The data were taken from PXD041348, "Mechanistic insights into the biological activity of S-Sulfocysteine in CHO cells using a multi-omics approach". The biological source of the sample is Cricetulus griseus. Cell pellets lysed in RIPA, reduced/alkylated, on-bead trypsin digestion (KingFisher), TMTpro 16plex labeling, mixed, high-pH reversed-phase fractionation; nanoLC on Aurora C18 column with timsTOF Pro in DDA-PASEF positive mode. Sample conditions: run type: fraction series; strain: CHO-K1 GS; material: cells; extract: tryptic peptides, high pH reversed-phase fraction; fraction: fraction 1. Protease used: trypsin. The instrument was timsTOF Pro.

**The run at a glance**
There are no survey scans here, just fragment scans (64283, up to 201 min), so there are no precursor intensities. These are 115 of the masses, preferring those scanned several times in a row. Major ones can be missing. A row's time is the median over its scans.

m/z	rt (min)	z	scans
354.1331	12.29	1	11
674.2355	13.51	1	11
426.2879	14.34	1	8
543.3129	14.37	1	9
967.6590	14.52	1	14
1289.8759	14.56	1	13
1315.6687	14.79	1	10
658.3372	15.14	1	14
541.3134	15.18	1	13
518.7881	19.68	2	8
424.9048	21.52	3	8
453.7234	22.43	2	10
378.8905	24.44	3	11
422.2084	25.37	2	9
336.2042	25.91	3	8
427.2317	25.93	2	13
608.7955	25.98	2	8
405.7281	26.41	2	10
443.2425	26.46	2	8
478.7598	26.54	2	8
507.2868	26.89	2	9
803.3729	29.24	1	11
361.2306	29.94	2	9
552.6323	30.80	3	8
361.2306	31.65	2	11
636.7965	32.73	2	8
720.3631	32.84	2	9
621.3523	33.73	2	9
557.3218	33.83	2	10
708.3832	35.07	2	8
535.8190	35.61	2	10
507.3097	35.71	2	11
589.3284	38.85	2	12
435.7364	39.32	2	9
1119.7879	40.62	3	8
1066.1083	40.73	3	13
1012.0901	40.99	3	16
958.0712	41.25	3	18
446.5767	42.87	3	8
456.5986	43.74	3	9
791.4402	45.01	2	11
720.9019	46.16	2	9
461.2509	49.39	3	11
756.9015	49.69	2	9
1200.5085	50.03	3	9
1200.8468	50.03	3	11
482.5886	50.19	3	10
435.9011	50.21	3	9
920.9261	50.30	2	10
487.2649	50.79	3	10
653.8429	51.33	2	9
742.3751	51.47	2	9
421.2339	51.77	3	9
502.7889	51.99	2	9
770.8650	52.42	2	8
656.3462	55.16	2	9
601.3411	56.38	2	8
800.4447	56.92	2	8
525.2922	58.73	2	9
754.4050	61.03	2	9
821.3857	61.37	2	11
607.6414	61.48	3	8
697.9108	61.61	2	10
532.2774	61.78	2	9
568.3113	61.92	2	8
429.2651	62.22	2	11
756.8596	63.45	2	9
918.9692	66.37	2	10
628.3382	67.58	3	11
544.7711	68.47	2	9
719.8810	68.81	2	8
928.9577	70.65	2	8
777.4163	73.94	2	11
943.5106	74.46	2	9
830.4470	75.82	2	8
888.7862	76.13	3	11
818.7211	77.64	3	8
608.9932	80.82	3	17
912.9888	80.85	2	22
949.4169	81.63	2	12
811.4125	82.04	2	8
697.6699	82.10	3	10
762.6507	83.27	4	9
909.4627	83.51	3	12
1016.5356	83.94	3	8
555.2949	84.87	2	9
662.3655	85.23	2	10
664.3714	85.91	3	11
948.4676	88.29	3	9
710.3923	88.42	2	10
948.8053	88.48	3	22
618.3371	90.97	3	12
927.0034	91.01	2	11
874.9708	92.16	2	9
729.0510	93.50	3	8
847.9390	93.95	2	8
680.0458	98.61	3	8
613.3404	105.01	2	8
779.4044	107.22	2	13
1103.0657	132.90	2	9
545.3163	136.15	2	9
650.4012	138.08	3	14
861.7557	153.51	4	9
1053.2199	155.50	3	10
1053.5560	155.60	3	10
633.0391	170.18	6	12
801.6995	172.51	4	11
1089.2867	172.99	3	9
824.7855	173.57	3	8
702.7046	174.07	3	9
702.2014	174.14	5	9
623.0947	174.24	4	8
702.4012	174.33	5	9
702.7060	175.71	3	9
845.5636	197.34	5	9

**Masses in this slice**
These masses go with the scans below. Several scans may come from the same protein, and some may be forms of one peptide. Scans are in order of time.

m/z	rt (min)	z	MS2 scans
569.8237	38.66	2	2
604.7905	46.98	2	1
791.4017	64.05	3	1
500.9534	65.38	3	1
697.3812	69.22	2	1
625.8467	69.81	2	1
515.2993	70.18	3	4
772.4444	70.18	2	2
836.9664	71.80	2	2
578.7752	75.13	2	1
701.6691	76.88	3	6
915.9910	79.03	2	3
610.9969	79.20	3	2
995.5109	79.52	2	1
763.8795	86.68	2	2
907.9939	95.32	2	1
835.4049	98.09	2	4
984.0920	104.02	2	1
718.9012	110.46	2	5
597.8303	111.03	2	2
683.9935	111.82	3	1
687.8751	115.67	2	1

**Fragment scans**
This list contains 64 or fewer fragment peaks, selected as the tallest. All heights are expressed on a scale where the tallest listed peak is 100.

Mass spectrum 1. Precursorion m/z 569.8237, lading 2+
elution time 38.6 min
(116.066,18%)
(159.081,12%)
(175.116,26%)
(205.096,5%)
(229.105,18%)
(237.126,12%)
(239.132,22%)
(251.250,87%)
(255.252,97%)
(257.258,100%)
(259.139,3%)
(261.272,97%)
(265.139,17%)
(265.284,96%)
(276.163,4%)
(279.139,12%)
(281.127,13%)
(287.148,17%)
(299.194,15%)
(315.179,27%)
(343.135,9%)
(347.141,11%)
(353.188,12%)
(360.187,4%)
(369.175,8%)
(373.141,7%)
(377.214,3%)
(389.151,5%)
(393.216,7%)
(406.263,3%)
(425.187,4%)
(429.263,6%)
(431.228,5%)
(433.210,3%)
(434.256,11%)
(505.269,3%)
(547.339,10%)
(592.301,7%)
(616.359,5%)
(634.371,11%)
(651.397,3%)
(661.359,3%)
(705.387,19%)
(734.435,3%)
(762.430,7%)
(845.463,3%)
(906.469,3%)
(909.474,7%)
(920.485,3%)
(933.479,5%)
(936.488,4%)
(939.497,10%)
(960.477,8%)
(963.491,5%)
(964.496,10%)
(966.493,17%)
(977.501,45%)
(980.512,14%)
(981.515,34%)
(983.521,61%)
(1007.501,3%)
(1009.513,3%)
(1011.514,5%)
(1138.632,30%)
Best match: [+304.2071]-ELSQTTR
Match confidence: 90%
From: T-complex protein 1 subunit theta (Cct8, A0A8C2QC84)
Explained peaks:
175.116 → y1
276.163 → y2
377.214 → y3
505.269 → y4
592.301 → y5
705.387 → y6
434.256 → b1
547.339 → b2
634.371 → b3
762.430 → b4
259.139 → y2-NH3
360.187 → y3-NH3
616.359 → b3-H2O
845.463 → b5-H2O
406.263 → a1
734.435 → a4
1138.632 → prec

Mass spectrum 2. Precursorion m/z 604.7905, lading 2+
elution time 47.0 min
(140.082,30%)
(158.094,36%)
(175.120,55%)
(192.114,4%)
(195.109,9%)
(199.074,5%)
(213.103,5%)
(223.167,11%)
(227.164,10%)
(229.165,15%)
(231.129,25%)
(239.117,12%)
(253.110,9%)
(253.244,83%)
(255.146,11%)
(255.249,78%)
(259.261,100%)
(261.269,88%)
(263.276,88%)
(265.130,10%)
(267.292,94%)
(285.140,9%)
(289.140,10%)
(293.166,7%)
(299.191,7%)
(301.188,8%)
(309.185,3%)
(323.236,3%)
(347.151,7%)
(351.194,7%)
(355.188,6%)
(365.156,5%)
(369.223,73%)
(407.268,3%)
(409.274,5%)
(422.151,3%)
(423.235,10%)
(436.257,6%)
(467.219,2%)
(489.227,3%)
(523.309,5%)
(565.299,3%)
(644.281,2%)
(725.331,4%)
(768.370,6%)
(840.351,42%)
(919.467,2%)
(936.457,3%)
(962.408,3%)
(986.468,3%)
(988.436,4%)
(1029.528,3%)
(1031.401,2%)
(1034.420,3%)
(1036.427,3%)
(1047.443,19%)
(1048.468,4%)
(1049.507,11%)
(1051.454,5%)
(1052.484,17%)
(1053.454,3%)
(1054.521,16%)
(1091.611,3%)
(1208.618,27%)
Best match: [+304.2071]-MEC[+57.0215]DPPR
Match confidence: 95%
From: Multiple inositol polyphosphate phosphatase 1 (H671_3g11297, A0A061I9C8)
Explained peaks:
175.120 → y1
369.223 → y3
644.281 → y5
436.257 → b1
565.299 → b2
725.331 → b3
840.351 → b4
158.094 → y1-NH3
255.146 → y2-NH3
467.219 → y4-NH3

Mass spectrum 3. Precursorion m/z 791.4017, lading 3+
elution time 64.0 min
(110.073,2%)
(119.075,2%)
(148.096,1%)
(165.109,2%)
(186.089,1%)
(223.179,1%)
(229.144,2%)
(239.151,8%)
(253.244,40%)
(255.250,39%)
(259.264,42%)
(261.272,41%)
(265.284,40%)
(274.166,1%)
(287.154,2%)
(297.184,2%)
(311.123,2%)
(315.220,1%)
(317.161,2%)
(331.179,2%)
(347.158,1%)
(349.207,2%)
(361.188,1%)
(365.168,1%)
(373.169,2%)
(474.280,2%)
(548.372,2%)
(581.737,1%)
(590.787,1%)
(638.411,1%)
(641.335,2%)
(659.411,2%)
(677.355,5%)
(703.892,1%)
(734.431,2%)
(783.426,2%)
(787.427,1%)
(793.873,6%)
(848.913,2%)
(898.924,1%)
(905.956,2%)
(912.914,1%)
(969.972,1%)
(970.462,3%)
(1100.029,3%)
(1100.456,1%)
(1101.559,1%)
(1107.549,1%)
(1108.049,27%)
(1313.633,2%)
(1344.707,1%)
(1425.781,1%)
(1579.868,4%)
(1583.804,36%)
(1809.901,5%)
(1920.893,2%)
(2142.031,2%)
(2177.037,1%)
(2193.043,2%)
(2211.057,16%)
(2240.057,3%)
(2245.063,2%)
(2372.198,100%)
Best match: [+304.2071]-EEGGFQAGTEDNREPK[+304.2071]
Match confidence: 90%
From: Oxidoreductase-like domain-containing protein 1 isoform X1 (Oxld1, A0A9J7H5C8)
Explained peaks:
548.372 → y2
474.280 → y5++
1809.901 → y14
969.972 → y15++
912.914 → b14++
659.411 → y3-H2O
2372.198 → prec

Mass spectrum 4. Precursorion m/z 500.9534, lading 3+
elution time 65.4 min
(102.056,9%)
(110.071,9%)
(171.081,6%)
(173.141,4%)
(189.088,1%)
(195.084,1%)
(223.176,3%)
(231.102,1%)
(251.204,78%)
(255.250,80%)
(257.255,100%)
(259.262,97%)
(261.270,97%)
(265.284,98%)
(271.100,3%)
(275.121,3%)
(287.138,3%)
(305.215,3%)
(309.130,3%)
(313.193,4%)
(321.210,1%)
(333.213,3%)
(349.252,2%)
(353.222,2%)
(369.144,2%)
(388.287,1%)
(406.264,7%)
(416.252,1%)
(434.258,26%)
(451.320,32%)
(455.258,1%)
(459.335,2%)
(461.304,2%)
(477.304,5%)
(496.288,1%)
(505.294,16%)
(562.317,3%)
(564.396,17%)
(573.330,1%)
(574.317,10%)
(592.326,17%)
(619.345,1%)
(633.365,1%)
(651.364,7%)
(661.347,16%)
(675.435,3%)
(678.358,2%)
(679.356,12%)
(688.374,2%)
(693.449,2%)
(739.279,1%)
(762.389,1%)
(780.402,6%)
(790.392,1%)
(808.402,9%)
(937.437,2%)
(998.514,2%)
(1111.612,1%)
Best match: [+304.2071]-EASSEELK[+304.2071]
Match confidence: 99%
From: DnaJ homolog subfamily C member 11 (Dnajc11, A0A9J7FBL4)
Explained peaks:
451.320 → y1
564.396 → y2
693.449 → y3
455.258 → y5++
434.258 → b1
505.294 → b2
592.326 → b3
679.356 → b4
808.402 → b5
937.437 → b6
675.435 → y3-H2O
574.317 → b3-H2O
661.347 → b4-H2O
790.392 → b5-H2O
406.264 → a1
477.304 → a2
651.364 → a4
780.402 → a5
102.056 → imm(E)
305.215 → cleaved tag

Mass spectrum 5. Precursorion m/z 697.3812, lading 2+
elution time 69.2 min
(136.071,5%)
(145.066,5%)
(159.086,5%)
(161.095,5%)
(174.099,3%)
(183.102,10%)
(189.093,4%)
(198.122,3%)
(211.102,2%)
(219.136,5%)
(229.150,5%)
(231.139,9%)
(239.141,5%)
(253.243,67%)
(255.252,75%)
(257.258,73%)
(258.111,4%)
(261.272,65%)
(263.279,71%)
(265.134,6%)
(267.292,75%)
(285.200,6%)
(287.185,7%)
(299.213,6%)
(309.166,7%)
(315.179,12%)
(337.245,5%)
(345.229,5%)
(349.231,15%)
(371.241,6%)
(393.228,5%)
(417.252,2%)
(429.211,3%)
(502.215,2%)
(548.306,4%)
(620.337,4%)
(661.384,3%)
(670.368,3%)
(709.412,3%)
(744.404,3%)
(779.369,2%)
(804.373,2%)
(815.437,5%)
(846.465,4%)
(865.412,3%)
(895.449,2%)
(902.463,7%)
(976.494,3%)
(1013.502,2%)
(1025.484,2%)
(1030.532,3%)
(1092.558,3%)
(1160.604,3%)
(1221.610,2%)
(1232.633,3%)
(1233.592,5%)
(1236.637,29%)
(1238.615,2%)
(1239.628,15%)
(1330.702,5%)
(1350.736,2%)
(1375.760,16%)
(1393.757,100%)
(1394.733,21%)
Best match: [+304.2071]-QDILTQESR
Match confidence: 80%
From: Nuclear receptor corepressor 1 (Ncor1, A0A9J7GDU6), if the peptide is right
Explained peaks:
846.465 → y7
548.306 → b2
661.384 → b3
1393.757 → prec

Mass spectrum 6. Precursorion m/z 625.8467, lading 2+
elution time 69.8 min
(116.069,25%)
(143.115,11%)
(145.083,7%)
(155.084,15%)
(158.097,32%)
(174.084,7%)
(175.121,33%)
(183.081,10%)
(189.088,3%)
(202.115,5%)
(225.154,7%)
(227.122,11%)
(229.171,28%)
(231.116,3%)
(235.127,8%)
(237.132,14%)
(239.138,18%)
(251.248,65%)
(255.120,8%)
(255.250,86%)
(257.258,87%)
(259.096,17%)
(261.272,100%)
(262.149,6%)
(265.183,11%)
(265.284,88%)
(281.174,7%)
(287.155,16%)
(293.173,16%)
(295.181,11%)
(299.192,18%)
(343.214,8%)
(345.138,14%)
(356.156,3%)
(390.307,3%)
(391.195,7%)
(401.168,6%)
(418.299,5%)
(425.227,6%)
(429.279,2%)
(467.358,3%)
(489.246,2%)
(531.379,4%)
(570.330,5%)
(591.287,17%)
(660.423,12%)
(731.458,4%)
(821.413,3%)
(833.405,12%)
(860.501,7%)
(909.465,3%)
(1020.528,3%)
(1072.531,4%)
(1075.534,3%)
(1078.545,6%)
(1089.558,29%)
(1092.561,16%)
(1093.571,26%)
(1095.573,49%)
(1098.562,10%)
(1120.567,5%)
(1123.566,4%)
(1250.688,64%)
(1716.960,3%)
Best match: [+304.2071]-IIEAEESR
Match confidence: 90%
From: DnaJ homolog subfamily C member 11 (Dnajc11, A0A9J7FBL4)
Explained peaks:
175.121 → y1
262.149 → y2
391.195 → y3
833.405 → y7
418.299 → b1
531.379 → b2
660.423 → b3
731.458 → b4
860.501 → b5
390.307 → a1
1250.688 → prec

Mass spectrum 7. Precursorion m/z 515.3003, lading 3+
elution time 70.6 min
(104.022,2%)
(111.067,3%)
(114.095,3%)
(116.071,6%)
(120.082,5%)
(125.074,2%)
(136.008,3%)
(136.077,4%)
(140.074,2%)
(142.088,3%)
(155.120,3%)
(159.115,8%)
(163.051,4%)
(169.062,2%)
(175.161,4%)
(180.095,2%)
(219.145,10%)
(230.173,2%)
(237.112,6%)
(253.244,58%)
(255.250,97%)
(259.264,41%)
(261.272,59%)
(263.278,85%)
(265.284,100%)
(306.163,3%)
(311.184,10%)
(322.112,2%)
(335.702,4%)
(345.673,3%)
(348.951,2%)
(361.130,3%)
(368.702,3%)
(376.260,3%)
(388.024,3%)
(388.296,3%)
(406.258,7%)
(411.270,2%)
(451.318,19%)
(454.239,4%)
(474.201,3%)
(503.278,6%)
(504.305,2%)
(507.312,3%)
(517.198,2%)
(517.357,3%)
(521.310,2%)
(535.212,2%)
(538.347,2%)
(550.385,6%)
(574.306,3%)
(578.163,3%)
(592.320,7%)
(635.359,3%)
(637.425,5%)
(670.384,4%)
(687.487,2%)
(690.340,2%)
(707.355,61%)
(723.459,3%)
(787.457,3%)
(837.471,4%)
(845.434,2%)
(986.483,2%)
Best match: [+304.2071]-TEGDVTSVK[+304.2071]
Match confidence: 99%
From: T-complex protein 1 subunit theta (Cct8, A0A8C2QC84)
Explained peaks:
451.318 → y1
550.385 → y2
637.425 → y3
406.258 → b1
592.320 → b3
707.355 → b4
574.306 → b3-H2O
507.312 → a2

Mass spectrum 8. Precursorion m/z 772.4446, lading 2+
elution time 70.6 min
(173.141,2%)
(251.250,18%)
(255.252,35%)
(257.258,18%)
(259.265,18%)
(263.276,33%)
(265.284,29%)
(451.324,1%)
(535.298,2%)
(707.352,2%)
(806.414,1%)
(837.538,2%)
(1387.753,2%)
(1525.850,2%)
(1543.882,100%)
Best match: [+304.2071]-TEGDVTSVK[+304.2071]
Match confidence: 90%
From: T-complex protein 1 subunit theta (Cct8, A0A8C2QC84)
Explained peaks:
451.324 → y1
837.538 → y5
535.298 → b2
707.352 → b4
806.414 → b5
1543.882 → prec

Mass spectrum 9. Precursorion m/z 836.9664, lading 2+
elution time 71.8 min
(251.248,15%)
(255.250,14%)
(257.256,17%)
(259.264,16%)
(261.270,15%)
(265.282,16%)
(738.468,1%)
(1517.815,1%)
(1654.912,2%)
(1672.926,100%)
Best match: [+304.2071]-ETEGDVTSVK[+304.2071]
Match confidence: 60%
From: T-complex protein 1 subunit theta (Cct8, A0A8C2QC84), if the peptide is right
Explained peaks:
738.468 → y4
1672.926 → prec

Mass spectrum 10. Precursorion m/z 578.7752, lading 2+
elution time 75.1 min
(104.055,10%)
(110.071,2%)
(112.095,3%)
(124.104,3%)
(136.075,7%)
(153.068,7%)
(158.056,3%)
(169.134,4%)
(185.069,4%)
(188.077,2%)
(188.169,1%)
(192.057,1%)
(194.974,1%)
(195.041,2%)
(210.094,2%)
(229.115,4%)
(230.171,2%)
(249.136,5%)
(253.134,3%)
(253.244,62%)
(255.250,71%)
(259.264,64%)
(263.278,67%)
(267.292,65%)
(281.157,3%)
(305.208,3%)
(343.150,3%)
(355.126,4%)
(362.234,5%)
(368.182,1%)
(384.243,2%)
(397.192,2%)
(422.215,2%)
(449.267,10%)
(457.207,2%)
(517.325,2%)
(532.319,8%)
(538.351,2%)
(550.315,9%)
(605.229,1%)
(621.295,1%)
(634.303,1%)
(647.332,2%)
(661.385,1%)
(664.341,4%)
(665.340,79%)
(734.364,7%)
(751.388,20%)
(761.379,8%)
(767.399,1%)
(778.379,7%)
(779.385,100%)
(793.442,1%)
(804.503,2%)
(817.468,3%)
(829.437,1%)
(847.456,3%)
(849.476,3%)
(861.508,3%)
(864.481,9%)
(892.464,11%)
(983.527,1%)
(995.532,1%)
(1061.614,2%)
Best match: [+304.2071]-GSTDNLMD
Match confidence: 95%
From: T-complex protein 1 subunit theta (Cct8, A0A8C2QC84)
Explained peaks:
362.234 → b1
449.267 → b2
550.315 → b3
665.340 → b4
779.385 → b5
892.464 → b6
647.332 → b4-H2O
761.379 → b5-H2O
751.388 → a5
104.055 → imm(M)

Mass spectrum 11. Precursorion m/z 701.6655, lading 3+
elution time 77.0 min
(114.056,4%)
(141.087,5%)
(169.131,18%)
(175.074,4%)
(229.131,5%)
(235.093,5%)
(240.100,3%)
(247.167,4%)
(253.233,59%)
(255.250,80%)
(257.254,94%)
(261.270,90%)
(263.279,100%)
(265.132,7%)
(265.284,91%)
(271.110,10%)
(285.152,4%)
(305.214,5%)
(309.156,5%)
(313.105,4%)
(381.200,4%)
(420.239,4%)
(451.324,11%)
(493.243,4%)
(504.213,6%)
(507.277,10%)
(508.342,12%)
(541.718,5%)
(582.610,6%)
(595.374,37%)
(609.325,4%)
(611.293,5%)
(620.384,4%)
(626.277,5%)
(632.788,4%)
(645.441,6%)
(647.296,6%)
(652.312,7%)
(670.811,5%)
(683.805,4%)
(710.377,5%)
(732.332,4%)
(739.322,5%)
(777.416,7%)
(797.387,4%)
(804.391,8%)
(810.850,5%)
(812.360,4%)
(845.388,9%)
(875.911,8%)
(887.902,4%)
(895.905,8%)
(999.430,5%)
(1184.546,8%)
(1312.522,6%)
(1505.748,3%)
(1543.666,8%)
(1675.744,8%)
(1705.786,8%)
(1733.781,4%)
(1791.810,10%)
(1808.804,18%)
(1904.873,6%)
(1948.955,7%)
Best match: unknown

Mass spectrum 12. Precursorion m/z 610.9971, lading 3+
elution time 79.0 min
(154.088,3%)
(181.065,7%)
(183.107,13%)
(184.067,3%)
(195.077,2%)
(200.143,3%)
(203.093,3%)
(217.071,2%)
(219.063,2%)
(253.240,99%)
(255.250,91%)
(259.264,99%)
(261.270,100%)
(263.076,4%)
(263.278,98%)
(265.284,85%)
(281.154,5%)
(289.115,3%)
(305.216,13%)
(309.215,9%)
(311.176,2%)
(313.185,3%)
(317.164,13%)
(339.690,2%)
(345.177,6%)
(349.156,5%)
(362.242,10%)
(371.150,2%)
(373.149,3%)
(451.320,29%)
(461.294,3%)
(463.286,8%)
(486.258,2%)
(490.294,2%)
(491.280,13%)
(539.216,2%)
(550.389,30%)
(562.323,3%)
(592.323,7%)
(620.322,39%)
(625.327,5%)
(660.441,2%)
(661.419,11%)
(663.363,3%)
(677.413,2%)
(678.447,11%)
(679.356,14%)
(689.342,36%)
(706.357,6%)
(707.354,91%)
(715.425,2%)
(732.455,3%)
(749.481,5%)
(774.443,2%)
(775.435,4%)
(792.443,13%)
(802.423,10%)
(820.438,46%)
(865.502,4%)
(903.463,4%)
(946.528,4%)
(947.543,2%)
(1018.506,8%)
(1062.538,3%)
Best match: [+304.2071]-GEESLM[+15.9949]DAQVK[+304.2071]
Match confidence: 99%
From: T-complex protein 1 subunit theta (Cct8, A0A8C2QC84)
Explained peaks:
451.320 → y1
550.389 → y2
678.447 → y3
749.481 → y4
491.280 → b2
620.322 → b3
707.354 → b4
820.438 → b5
660.441 → y3-H2O
661.419 → y3-NH3
732.455 → y4-NH3
947.543 → y6-CH4SO
689.342 → b4-H2O
802.423 → b5-H2O
1018.506 → b7-CH4SO
463.286 → a2
592.323 → a3
679.356 → a4
792.443 → a5
305.216 → cleaved tag

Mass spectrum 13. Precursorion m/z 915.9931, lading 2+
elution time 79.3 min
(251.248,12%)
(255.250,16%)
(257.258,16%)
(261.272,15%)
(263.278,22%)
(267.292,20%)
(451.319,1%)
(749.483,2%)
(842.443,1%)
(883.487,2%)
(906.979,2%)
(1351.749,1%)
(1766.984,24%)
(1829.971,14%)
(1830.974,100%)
Best match: [+304.2071]-GEESLM[+15.9949]DAQVK[+304.2071]
Match confidence: 60%
From: T-complex protein 1 subunit theta (Cct8, A0A8C2QC84), if the peptide is right
Explained peaks:
451.319 → y1
749.483 → y4
906.979 → prec-H2O++
1830.974 → prec

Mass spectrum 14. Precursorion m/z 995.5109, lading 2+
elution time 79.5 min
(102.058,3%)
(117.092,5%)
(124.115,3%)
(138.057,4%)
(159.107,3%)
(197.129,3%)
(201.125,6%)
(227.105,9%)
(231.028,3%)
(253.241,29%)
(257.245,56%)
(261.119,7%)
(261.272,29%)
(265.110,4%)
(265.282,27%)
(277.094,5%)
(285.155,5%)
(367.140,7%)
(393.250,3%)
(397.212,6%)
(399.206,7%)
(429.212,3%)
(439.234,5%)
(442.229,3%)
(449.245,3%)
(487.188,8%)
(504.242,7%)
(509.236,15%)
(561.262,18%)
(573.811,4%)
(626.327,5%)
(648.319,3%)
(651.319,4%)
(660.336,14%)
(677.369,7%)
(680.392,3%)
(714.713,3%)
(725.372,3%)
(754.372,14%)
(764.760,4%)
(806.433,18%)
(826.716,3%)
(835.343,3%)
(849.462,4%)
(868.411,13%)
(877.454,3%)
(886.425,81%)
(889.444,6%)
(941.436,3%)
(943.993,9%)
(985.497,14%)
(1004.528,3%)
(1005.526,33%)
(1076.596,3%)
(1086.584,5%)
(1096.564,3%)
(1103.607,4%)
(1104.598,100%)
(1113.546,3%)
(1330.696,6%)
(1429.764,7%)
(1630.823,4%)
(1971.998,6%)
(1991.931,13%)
Best match: [+304.2071]-ASSQQAQVPEVGSGVQN
Match confidence: 99%
From: Probable hydrolase PNKD isoform X2 (LOC100751315, A0A9J7JAJ1)
Explained peaks:
261.119 → y2
504.242 → y5
561.262 → y6
660.336 → y7
886.425 → y9
985.497 → y10
1113.546 → y11
806.433 → b5
1005.526 → b7
1104.598 → b8
1330.696 → b10
1429.764 → b11
1630.823 → b14
868.411 → y9-H2O
1086.584 → b8-H2O
1076.596 → a8
197.129 → int(VP)
285.155 → int(GVQ)

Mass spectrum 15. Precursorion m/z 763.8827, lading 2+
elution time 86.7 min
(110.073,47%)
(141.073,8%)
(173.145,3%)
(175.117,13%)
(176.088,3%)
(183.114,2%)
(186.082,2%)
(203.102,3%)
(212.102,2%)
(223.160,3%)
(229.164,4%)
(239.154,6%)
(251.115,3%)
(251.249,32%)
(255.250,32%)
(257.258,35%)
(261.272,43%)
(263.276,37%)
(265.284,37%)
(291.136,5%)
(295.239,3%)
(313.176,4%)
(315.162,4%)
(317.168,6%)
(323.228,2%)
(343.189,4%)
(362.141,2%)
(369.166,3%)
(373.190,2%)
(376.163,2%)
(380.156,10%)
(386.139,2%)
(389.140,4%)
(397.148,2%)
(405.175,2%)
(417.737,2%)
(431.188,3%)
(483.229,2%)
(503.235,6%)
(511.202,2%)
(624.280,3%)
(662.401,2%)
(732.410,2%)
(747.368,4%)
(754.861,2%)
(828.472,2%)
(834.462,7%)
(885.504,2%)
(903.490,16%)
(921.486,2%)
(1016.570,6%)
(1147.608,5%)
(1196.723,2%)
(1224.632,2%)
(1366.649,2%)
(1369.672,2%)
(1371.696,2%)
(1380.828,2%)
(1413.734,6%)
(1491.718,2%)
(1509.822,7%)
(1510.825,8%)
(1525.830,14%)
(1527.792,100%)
Best match: [+42.0106]-AHEMIGTQIVTER
Match confidence: 98%
From: Dual specificity phosphatase 16 (Dusp16, A0A8C2MNA8)
Explained peaks:
175.117 → y1
903.490 → y8
1016.570 → y9
1147.608 → y10
1413.734 → y12
251.115 → b2
380.156 → b3
511.202 → b4
624.280 → b5
828.472 → y7-H2O
362.141 → b3-H2O
503.235 → b9-H2O++
110.073 → imm(H)

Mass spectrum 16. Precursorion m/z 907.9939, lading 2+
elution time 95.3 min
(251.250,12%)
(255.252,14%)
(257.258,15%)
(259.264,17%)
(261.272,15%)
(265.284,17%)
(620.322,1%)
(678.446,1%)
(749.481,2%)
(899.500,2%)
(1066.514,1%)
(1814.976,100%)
Relative to scan 12, the neutral mass is about 16.00 Da lighter. The peaks in common include that scan's b3, y3 and y4.
Best match: [+304.2071]-GEESLMDAQVK[+304.2071]
Match confidence: 90%
From: T-complex protein 1 subunit theta (Cct8, A0A8C2QC84)
Explained peaks:
678.446 → y3
749.481 → y4
620.322 → b3
1066.514 → b7
1814.976 → prec

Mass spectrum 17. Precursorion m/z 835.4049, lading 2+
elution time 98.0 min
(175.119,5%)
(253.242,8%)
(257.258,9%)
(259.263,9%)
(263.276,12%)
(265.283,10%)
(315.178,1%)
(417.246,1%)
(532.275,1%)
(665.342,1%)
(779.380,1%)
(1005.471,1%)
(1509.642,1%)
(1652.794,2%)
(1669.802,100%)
Best match: [+304.2071]-GSTDNLMDDIER
Match confidence: 90%
From: T-complex protein 1 subunit theta (Cct8, A0A8C2QC84)
Explained peaks:
175.119 → y1
417.246 → y3
532.275 → y4
1005.471 → y8
665.342 → b4
779.380 → b5
1669.802 → prec

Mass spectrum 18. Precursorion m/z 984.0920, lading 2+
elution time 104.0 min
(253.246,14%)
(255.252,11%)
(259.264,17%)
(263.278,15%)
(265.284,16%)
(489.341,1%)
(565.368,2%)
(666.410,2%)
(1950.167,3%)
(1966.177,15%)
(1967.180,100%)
Best match: [+304.2071]-AIASTGANVIVTGGK[+304.2071]
Match confidence: 60%
From: T-complex protein 1 subunit theta (Cct8, A0A8C2QC84), if the peptide is right
Explained peaks:
565.368 → y3
666.410 → y4
489.341 → b2
1967.180 → prec

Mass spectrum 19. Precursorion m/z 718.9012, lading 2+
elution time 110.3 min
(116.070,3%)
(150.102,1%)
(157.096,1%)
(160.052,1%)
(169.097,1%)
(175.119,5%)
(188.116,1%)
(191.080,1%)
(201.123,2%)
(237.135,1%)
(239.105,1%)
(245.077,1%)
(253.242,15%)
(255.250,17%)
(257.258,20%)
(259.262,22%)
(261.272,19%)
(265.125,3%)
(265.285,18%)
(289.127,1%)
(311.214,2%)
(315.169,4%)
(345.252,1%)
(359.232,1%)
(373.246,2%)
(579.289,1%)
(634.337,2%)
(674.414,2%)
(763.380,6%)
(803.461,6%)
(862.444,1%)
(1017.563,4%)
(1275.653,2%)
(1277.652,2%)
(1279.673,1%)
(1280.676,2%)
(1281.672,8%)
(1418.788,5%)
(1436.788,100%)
Best match: [+304.2071]-DVDEVSSLIR
Match confidence: 90%
From: T-complex protein 1 subunit theta (Cct8, A0A8C2QC84)
Explained peaks:
175.119 → y1
674.414 → y6
803.461 → y7
1017.563 → y9
634.337 → b3
763.380 → b4
862.444 → b5
1436.788 → prec

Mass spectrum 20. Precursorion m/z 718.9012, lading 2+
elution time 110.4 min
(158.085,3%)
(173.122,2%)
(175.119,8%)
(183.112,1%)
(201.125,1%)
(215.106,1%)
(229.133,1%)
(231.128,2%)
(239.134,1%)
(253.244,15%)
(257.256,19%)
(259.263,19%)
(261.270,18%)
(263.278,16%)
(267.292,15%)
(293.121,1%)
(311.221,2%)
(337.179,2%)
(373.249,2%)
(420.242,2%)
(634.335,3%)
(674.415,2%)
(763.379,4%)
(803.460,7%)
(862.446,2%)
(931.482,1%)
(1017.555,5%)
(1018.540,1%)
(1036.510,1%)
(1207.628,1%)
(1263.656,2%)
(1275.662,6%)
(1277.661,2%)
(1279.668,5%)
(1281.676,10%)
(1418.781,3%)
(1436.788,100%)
Same precursor as scan 19 and at about the same time. The peaks in common include that scan's b3, b4, b5, y1, y6, y7 and y9.
Best match: [+304.2071]-DVDEVSSLIR
Match confidence: 90%
From: T-complex protein 1 subunit theta (Cct8, A0A8C2QC84)
Explained peaks:
175.119 → y1
674.415 → y6
803.460 → y7
1017.555 → y9
420.242 → b1
634.335 → b3
763.379 → b4
862.446 → b5
1036.510 → b7
1436.788 → prec

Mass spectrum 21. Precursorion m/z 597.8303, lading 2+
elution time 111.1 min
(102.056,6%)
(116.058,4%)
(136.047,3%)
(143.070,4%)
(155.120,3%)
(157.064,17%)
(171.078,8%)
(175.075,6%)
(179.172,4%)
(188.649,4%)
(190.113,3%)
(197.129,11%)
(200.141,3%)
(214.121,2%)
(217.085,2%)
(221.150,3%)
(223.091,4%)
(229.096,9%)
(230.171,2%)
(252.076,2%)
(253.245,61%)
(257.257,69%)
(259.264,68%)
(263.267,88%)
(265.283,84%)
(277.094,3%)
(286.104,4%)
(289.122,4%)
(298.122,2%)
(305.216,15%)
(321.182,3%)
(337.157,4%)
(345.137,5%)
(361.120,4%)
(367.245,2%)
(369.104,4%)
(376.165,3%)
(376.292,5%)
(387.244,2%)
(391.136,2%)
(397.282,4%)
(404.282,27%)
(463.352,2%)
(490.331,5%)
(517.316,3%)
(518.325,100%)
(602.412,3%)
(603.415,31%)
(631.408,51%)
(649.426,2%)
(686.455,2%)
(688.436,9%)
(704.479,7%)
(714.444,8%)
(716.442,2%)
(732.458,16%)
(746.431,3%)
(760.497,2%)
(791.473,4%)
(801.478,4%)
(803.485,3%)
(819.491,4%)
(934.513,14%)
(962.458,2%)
Best match: [+304.2071]-VNITSDEL
Match confidence: 98%
From: Multiple inositol polyphosphate phosphatase 1 (H671_3g11297, A0A061I9C8)
Explained peaks:
404.282 → b1
518.325 → b2
631.408 → b3
732.458 → b4
819.491 → b5
934.513 → b6
714.444 → b4-H2O
801.478 → b5-H2O
376.292 → a1
490.331 → a2
603.415 → a3
102.056 → imm(E)
305.216 → cleaved tag

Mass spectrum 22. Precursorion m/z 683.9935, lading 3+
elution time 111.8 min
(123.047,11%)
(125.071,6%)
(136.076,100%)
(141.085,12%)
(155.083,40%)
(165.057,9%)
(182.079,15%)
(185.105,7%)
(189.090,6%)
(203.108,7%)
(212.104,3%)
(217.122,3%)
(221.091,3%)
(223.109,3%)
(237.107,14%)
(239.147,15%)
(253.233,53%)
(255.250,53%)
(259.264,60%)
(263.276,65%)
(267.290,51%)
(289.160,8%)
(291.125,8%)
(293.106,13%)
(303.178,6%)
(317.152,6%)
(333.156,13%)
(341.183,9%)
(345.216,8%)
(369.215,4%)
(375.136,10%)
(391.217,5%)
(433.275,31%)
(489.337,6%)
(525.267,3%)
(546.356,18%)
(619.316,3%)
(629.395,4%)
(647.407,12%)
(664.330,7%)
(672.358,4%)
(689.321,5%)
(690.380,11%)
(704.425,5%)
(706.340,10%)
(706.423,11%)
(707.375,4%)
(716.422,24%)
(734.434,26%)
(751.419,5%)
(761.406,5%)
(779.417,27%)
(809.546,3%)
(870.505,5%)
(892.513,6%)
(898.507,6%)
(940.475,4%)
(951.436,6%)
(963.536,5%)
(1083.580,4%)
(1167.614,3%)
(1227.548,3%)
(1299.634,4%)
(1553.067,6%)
Best match: [+304.2071]-QITSYGETC[+57.0215]PGLEQY
Match confidence: 99%
From: T-complex protein 1 subunit theta (Cct8, A0A8C2QC84)
Explained peaks:
182.079 → y1
706.340 → y6
433.275 → b1
546.356 → b2
647.407 → b3
734.434 → b4
1083.580 → b7
689.321 → y6-NH3
629.395 → b3-H2O
716.422 → b4-H2O
525.267 → int(PGLEQ)
136.076 → imm(Y)

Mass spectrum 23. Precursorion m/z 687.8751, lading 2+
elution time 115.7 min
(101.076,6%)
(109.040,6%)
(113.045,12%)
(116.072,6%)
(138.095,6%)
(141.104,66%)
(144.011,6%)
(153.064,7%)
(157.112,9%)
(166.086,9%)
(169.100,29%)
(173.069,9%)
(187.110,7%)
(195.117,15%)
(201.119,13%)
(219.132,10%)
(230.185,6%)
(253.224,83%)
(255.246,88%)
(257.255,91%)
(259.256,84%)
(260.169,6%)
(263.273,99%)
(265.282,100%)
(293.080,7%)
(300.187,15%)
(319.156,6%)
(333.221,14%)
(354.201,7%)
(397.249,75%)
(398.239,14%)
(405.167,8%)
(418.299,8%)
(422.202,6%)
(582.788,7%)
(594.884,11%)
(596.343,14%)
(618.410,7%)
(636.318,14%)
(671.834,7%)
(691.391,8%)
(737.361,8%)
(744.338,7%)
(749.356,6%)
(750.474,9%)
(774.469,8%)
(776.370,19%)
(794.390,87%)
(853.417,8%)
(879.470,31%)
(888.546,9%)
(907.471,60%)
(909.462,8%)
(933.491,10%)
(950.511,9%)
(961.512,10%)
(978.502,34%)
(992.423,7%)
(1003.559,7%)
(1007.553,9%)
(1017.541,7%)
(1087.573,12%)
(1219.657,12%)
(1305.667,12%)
Best match: [+304.2071]-ESDTGLAPPAL
Match confidence: 99%
From: 26S proteasome regulatory subunit 7 (Psmc2, A0A8C2MQN7)
Explained peaks:
300.187 → y3
397.249 → y4
636.318 → b3
737.361 → b4
794.390 → b5
907.471 → b6
978.502 → b7
776.370 → b5-H2O
879.470 → a6
950.511 → a7

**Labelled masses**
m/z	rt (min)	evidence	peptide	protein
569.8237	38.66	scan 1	[+304.2071]-ELSQTTR	Cct8
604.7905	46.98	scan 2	[+304.2071]-MEC[+57.0215]DPPR	Multiple inositol polyphosphate phosphatase 1 (A0A061I9C8)
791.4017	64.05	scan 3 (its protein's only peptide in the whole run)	[+304.2071]-EEGGFQAGTEDNREPK[+304.2071]	Oxld1 (rests on one peptide)
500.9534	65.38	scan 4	[+304.2071]-EASSEELK[+304.2071]	Dnajc11
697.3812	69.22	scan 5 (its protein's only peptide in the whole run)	[+304.2071]-QDILTQESR (uncertain)	Ncor1, if the peptide is right (rests on one peptide)
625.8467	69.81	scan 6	[+304.2071]-IIEAEESR	Dnajc11
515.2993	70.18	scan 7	[+304.2071]-TEGDVTSVK[+304.2071]	Cct8
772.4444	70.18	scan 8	[+304.2071]-TEGDVTSVK[+304.2071]	Cct8
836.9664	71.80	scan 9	[+304.2071]-ETEGDVTSVK[+304.2071] (uncertain)	Cct8, if the peptide is right
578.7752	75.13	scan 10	[+304.2071]-GSTDNLMD	Cct8
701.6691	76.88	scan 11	not assigned	-
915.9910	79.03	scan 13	[+304.2071]-GEESLM[+15.9949]DAQVK[+304.2071] (uncertain)	Cct8, if the peptide is right
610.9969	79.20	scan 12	[+304.2071]-GEESLM[+15.9949]DAQVK[+304.2071]	Cct8
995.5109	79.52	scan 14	[+304.2071]-ASSQQAQVPEVGSGVQN	Probable hydrolase PNKD isoform X2 (A0A9J7JAJ1)
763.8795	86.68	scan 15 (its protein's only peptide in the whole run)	[+42.0106]-AHEMIGTQIVTER	Dusp16 (rests on one peptide)
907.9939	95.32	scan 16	[+304.2071]-GEESLMDAQVK[+304.2071]	Cct8
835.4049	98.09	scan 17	[+304.2071]-GSTDNLMDDIER	Cct8
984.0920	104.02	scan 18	[+304.2071]-AIASTGANVIVTGGK[+304.2071] (uncertain)	Cct8, if the peptide is right
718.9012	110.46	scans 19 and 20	[+304.2071]-DVDEVSSLIR	Cct8
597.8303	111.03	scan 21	[+304.2071]-VNITSDEL	Multiple inositol polyphosphate phosphatase 1 (A0A061I9C8)
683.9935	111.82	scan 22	[+304.2071]-QITSYGETC[+57.0215]PGLEQY	Cct8
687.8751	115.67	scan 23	[+304.2071]-ESDTGLAPPAL	Psmc2

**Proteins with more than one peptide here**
- Scans 1, 7, 8, 10, 12, 16, 17, 19, 20 and 22: 7 peptides of T-complex protein 1 subunit theta (Cct8, A0A8C2QC84). These scans cover residues 38-44, 156-165, 227-235, 271-281, 379-390 and 422-436 of its 548 residues. Scans 9, 13 and 18 may belong here too.
- Scans 2 and 21: 2 peptides of Multiple inositol polyphosphate phosphatase 1 (H671_3g11297, A0A061I9C8). These scans cover residues 245-251 and 511-518 of its 529 residues.
- Scans 4 and 6: 2 peptides of DnaJ homolog subfamily C member 11 (Dnajc11, A0A9J7FBL4). These scans cover residues 24-31 and 452-459 of its 559 residues.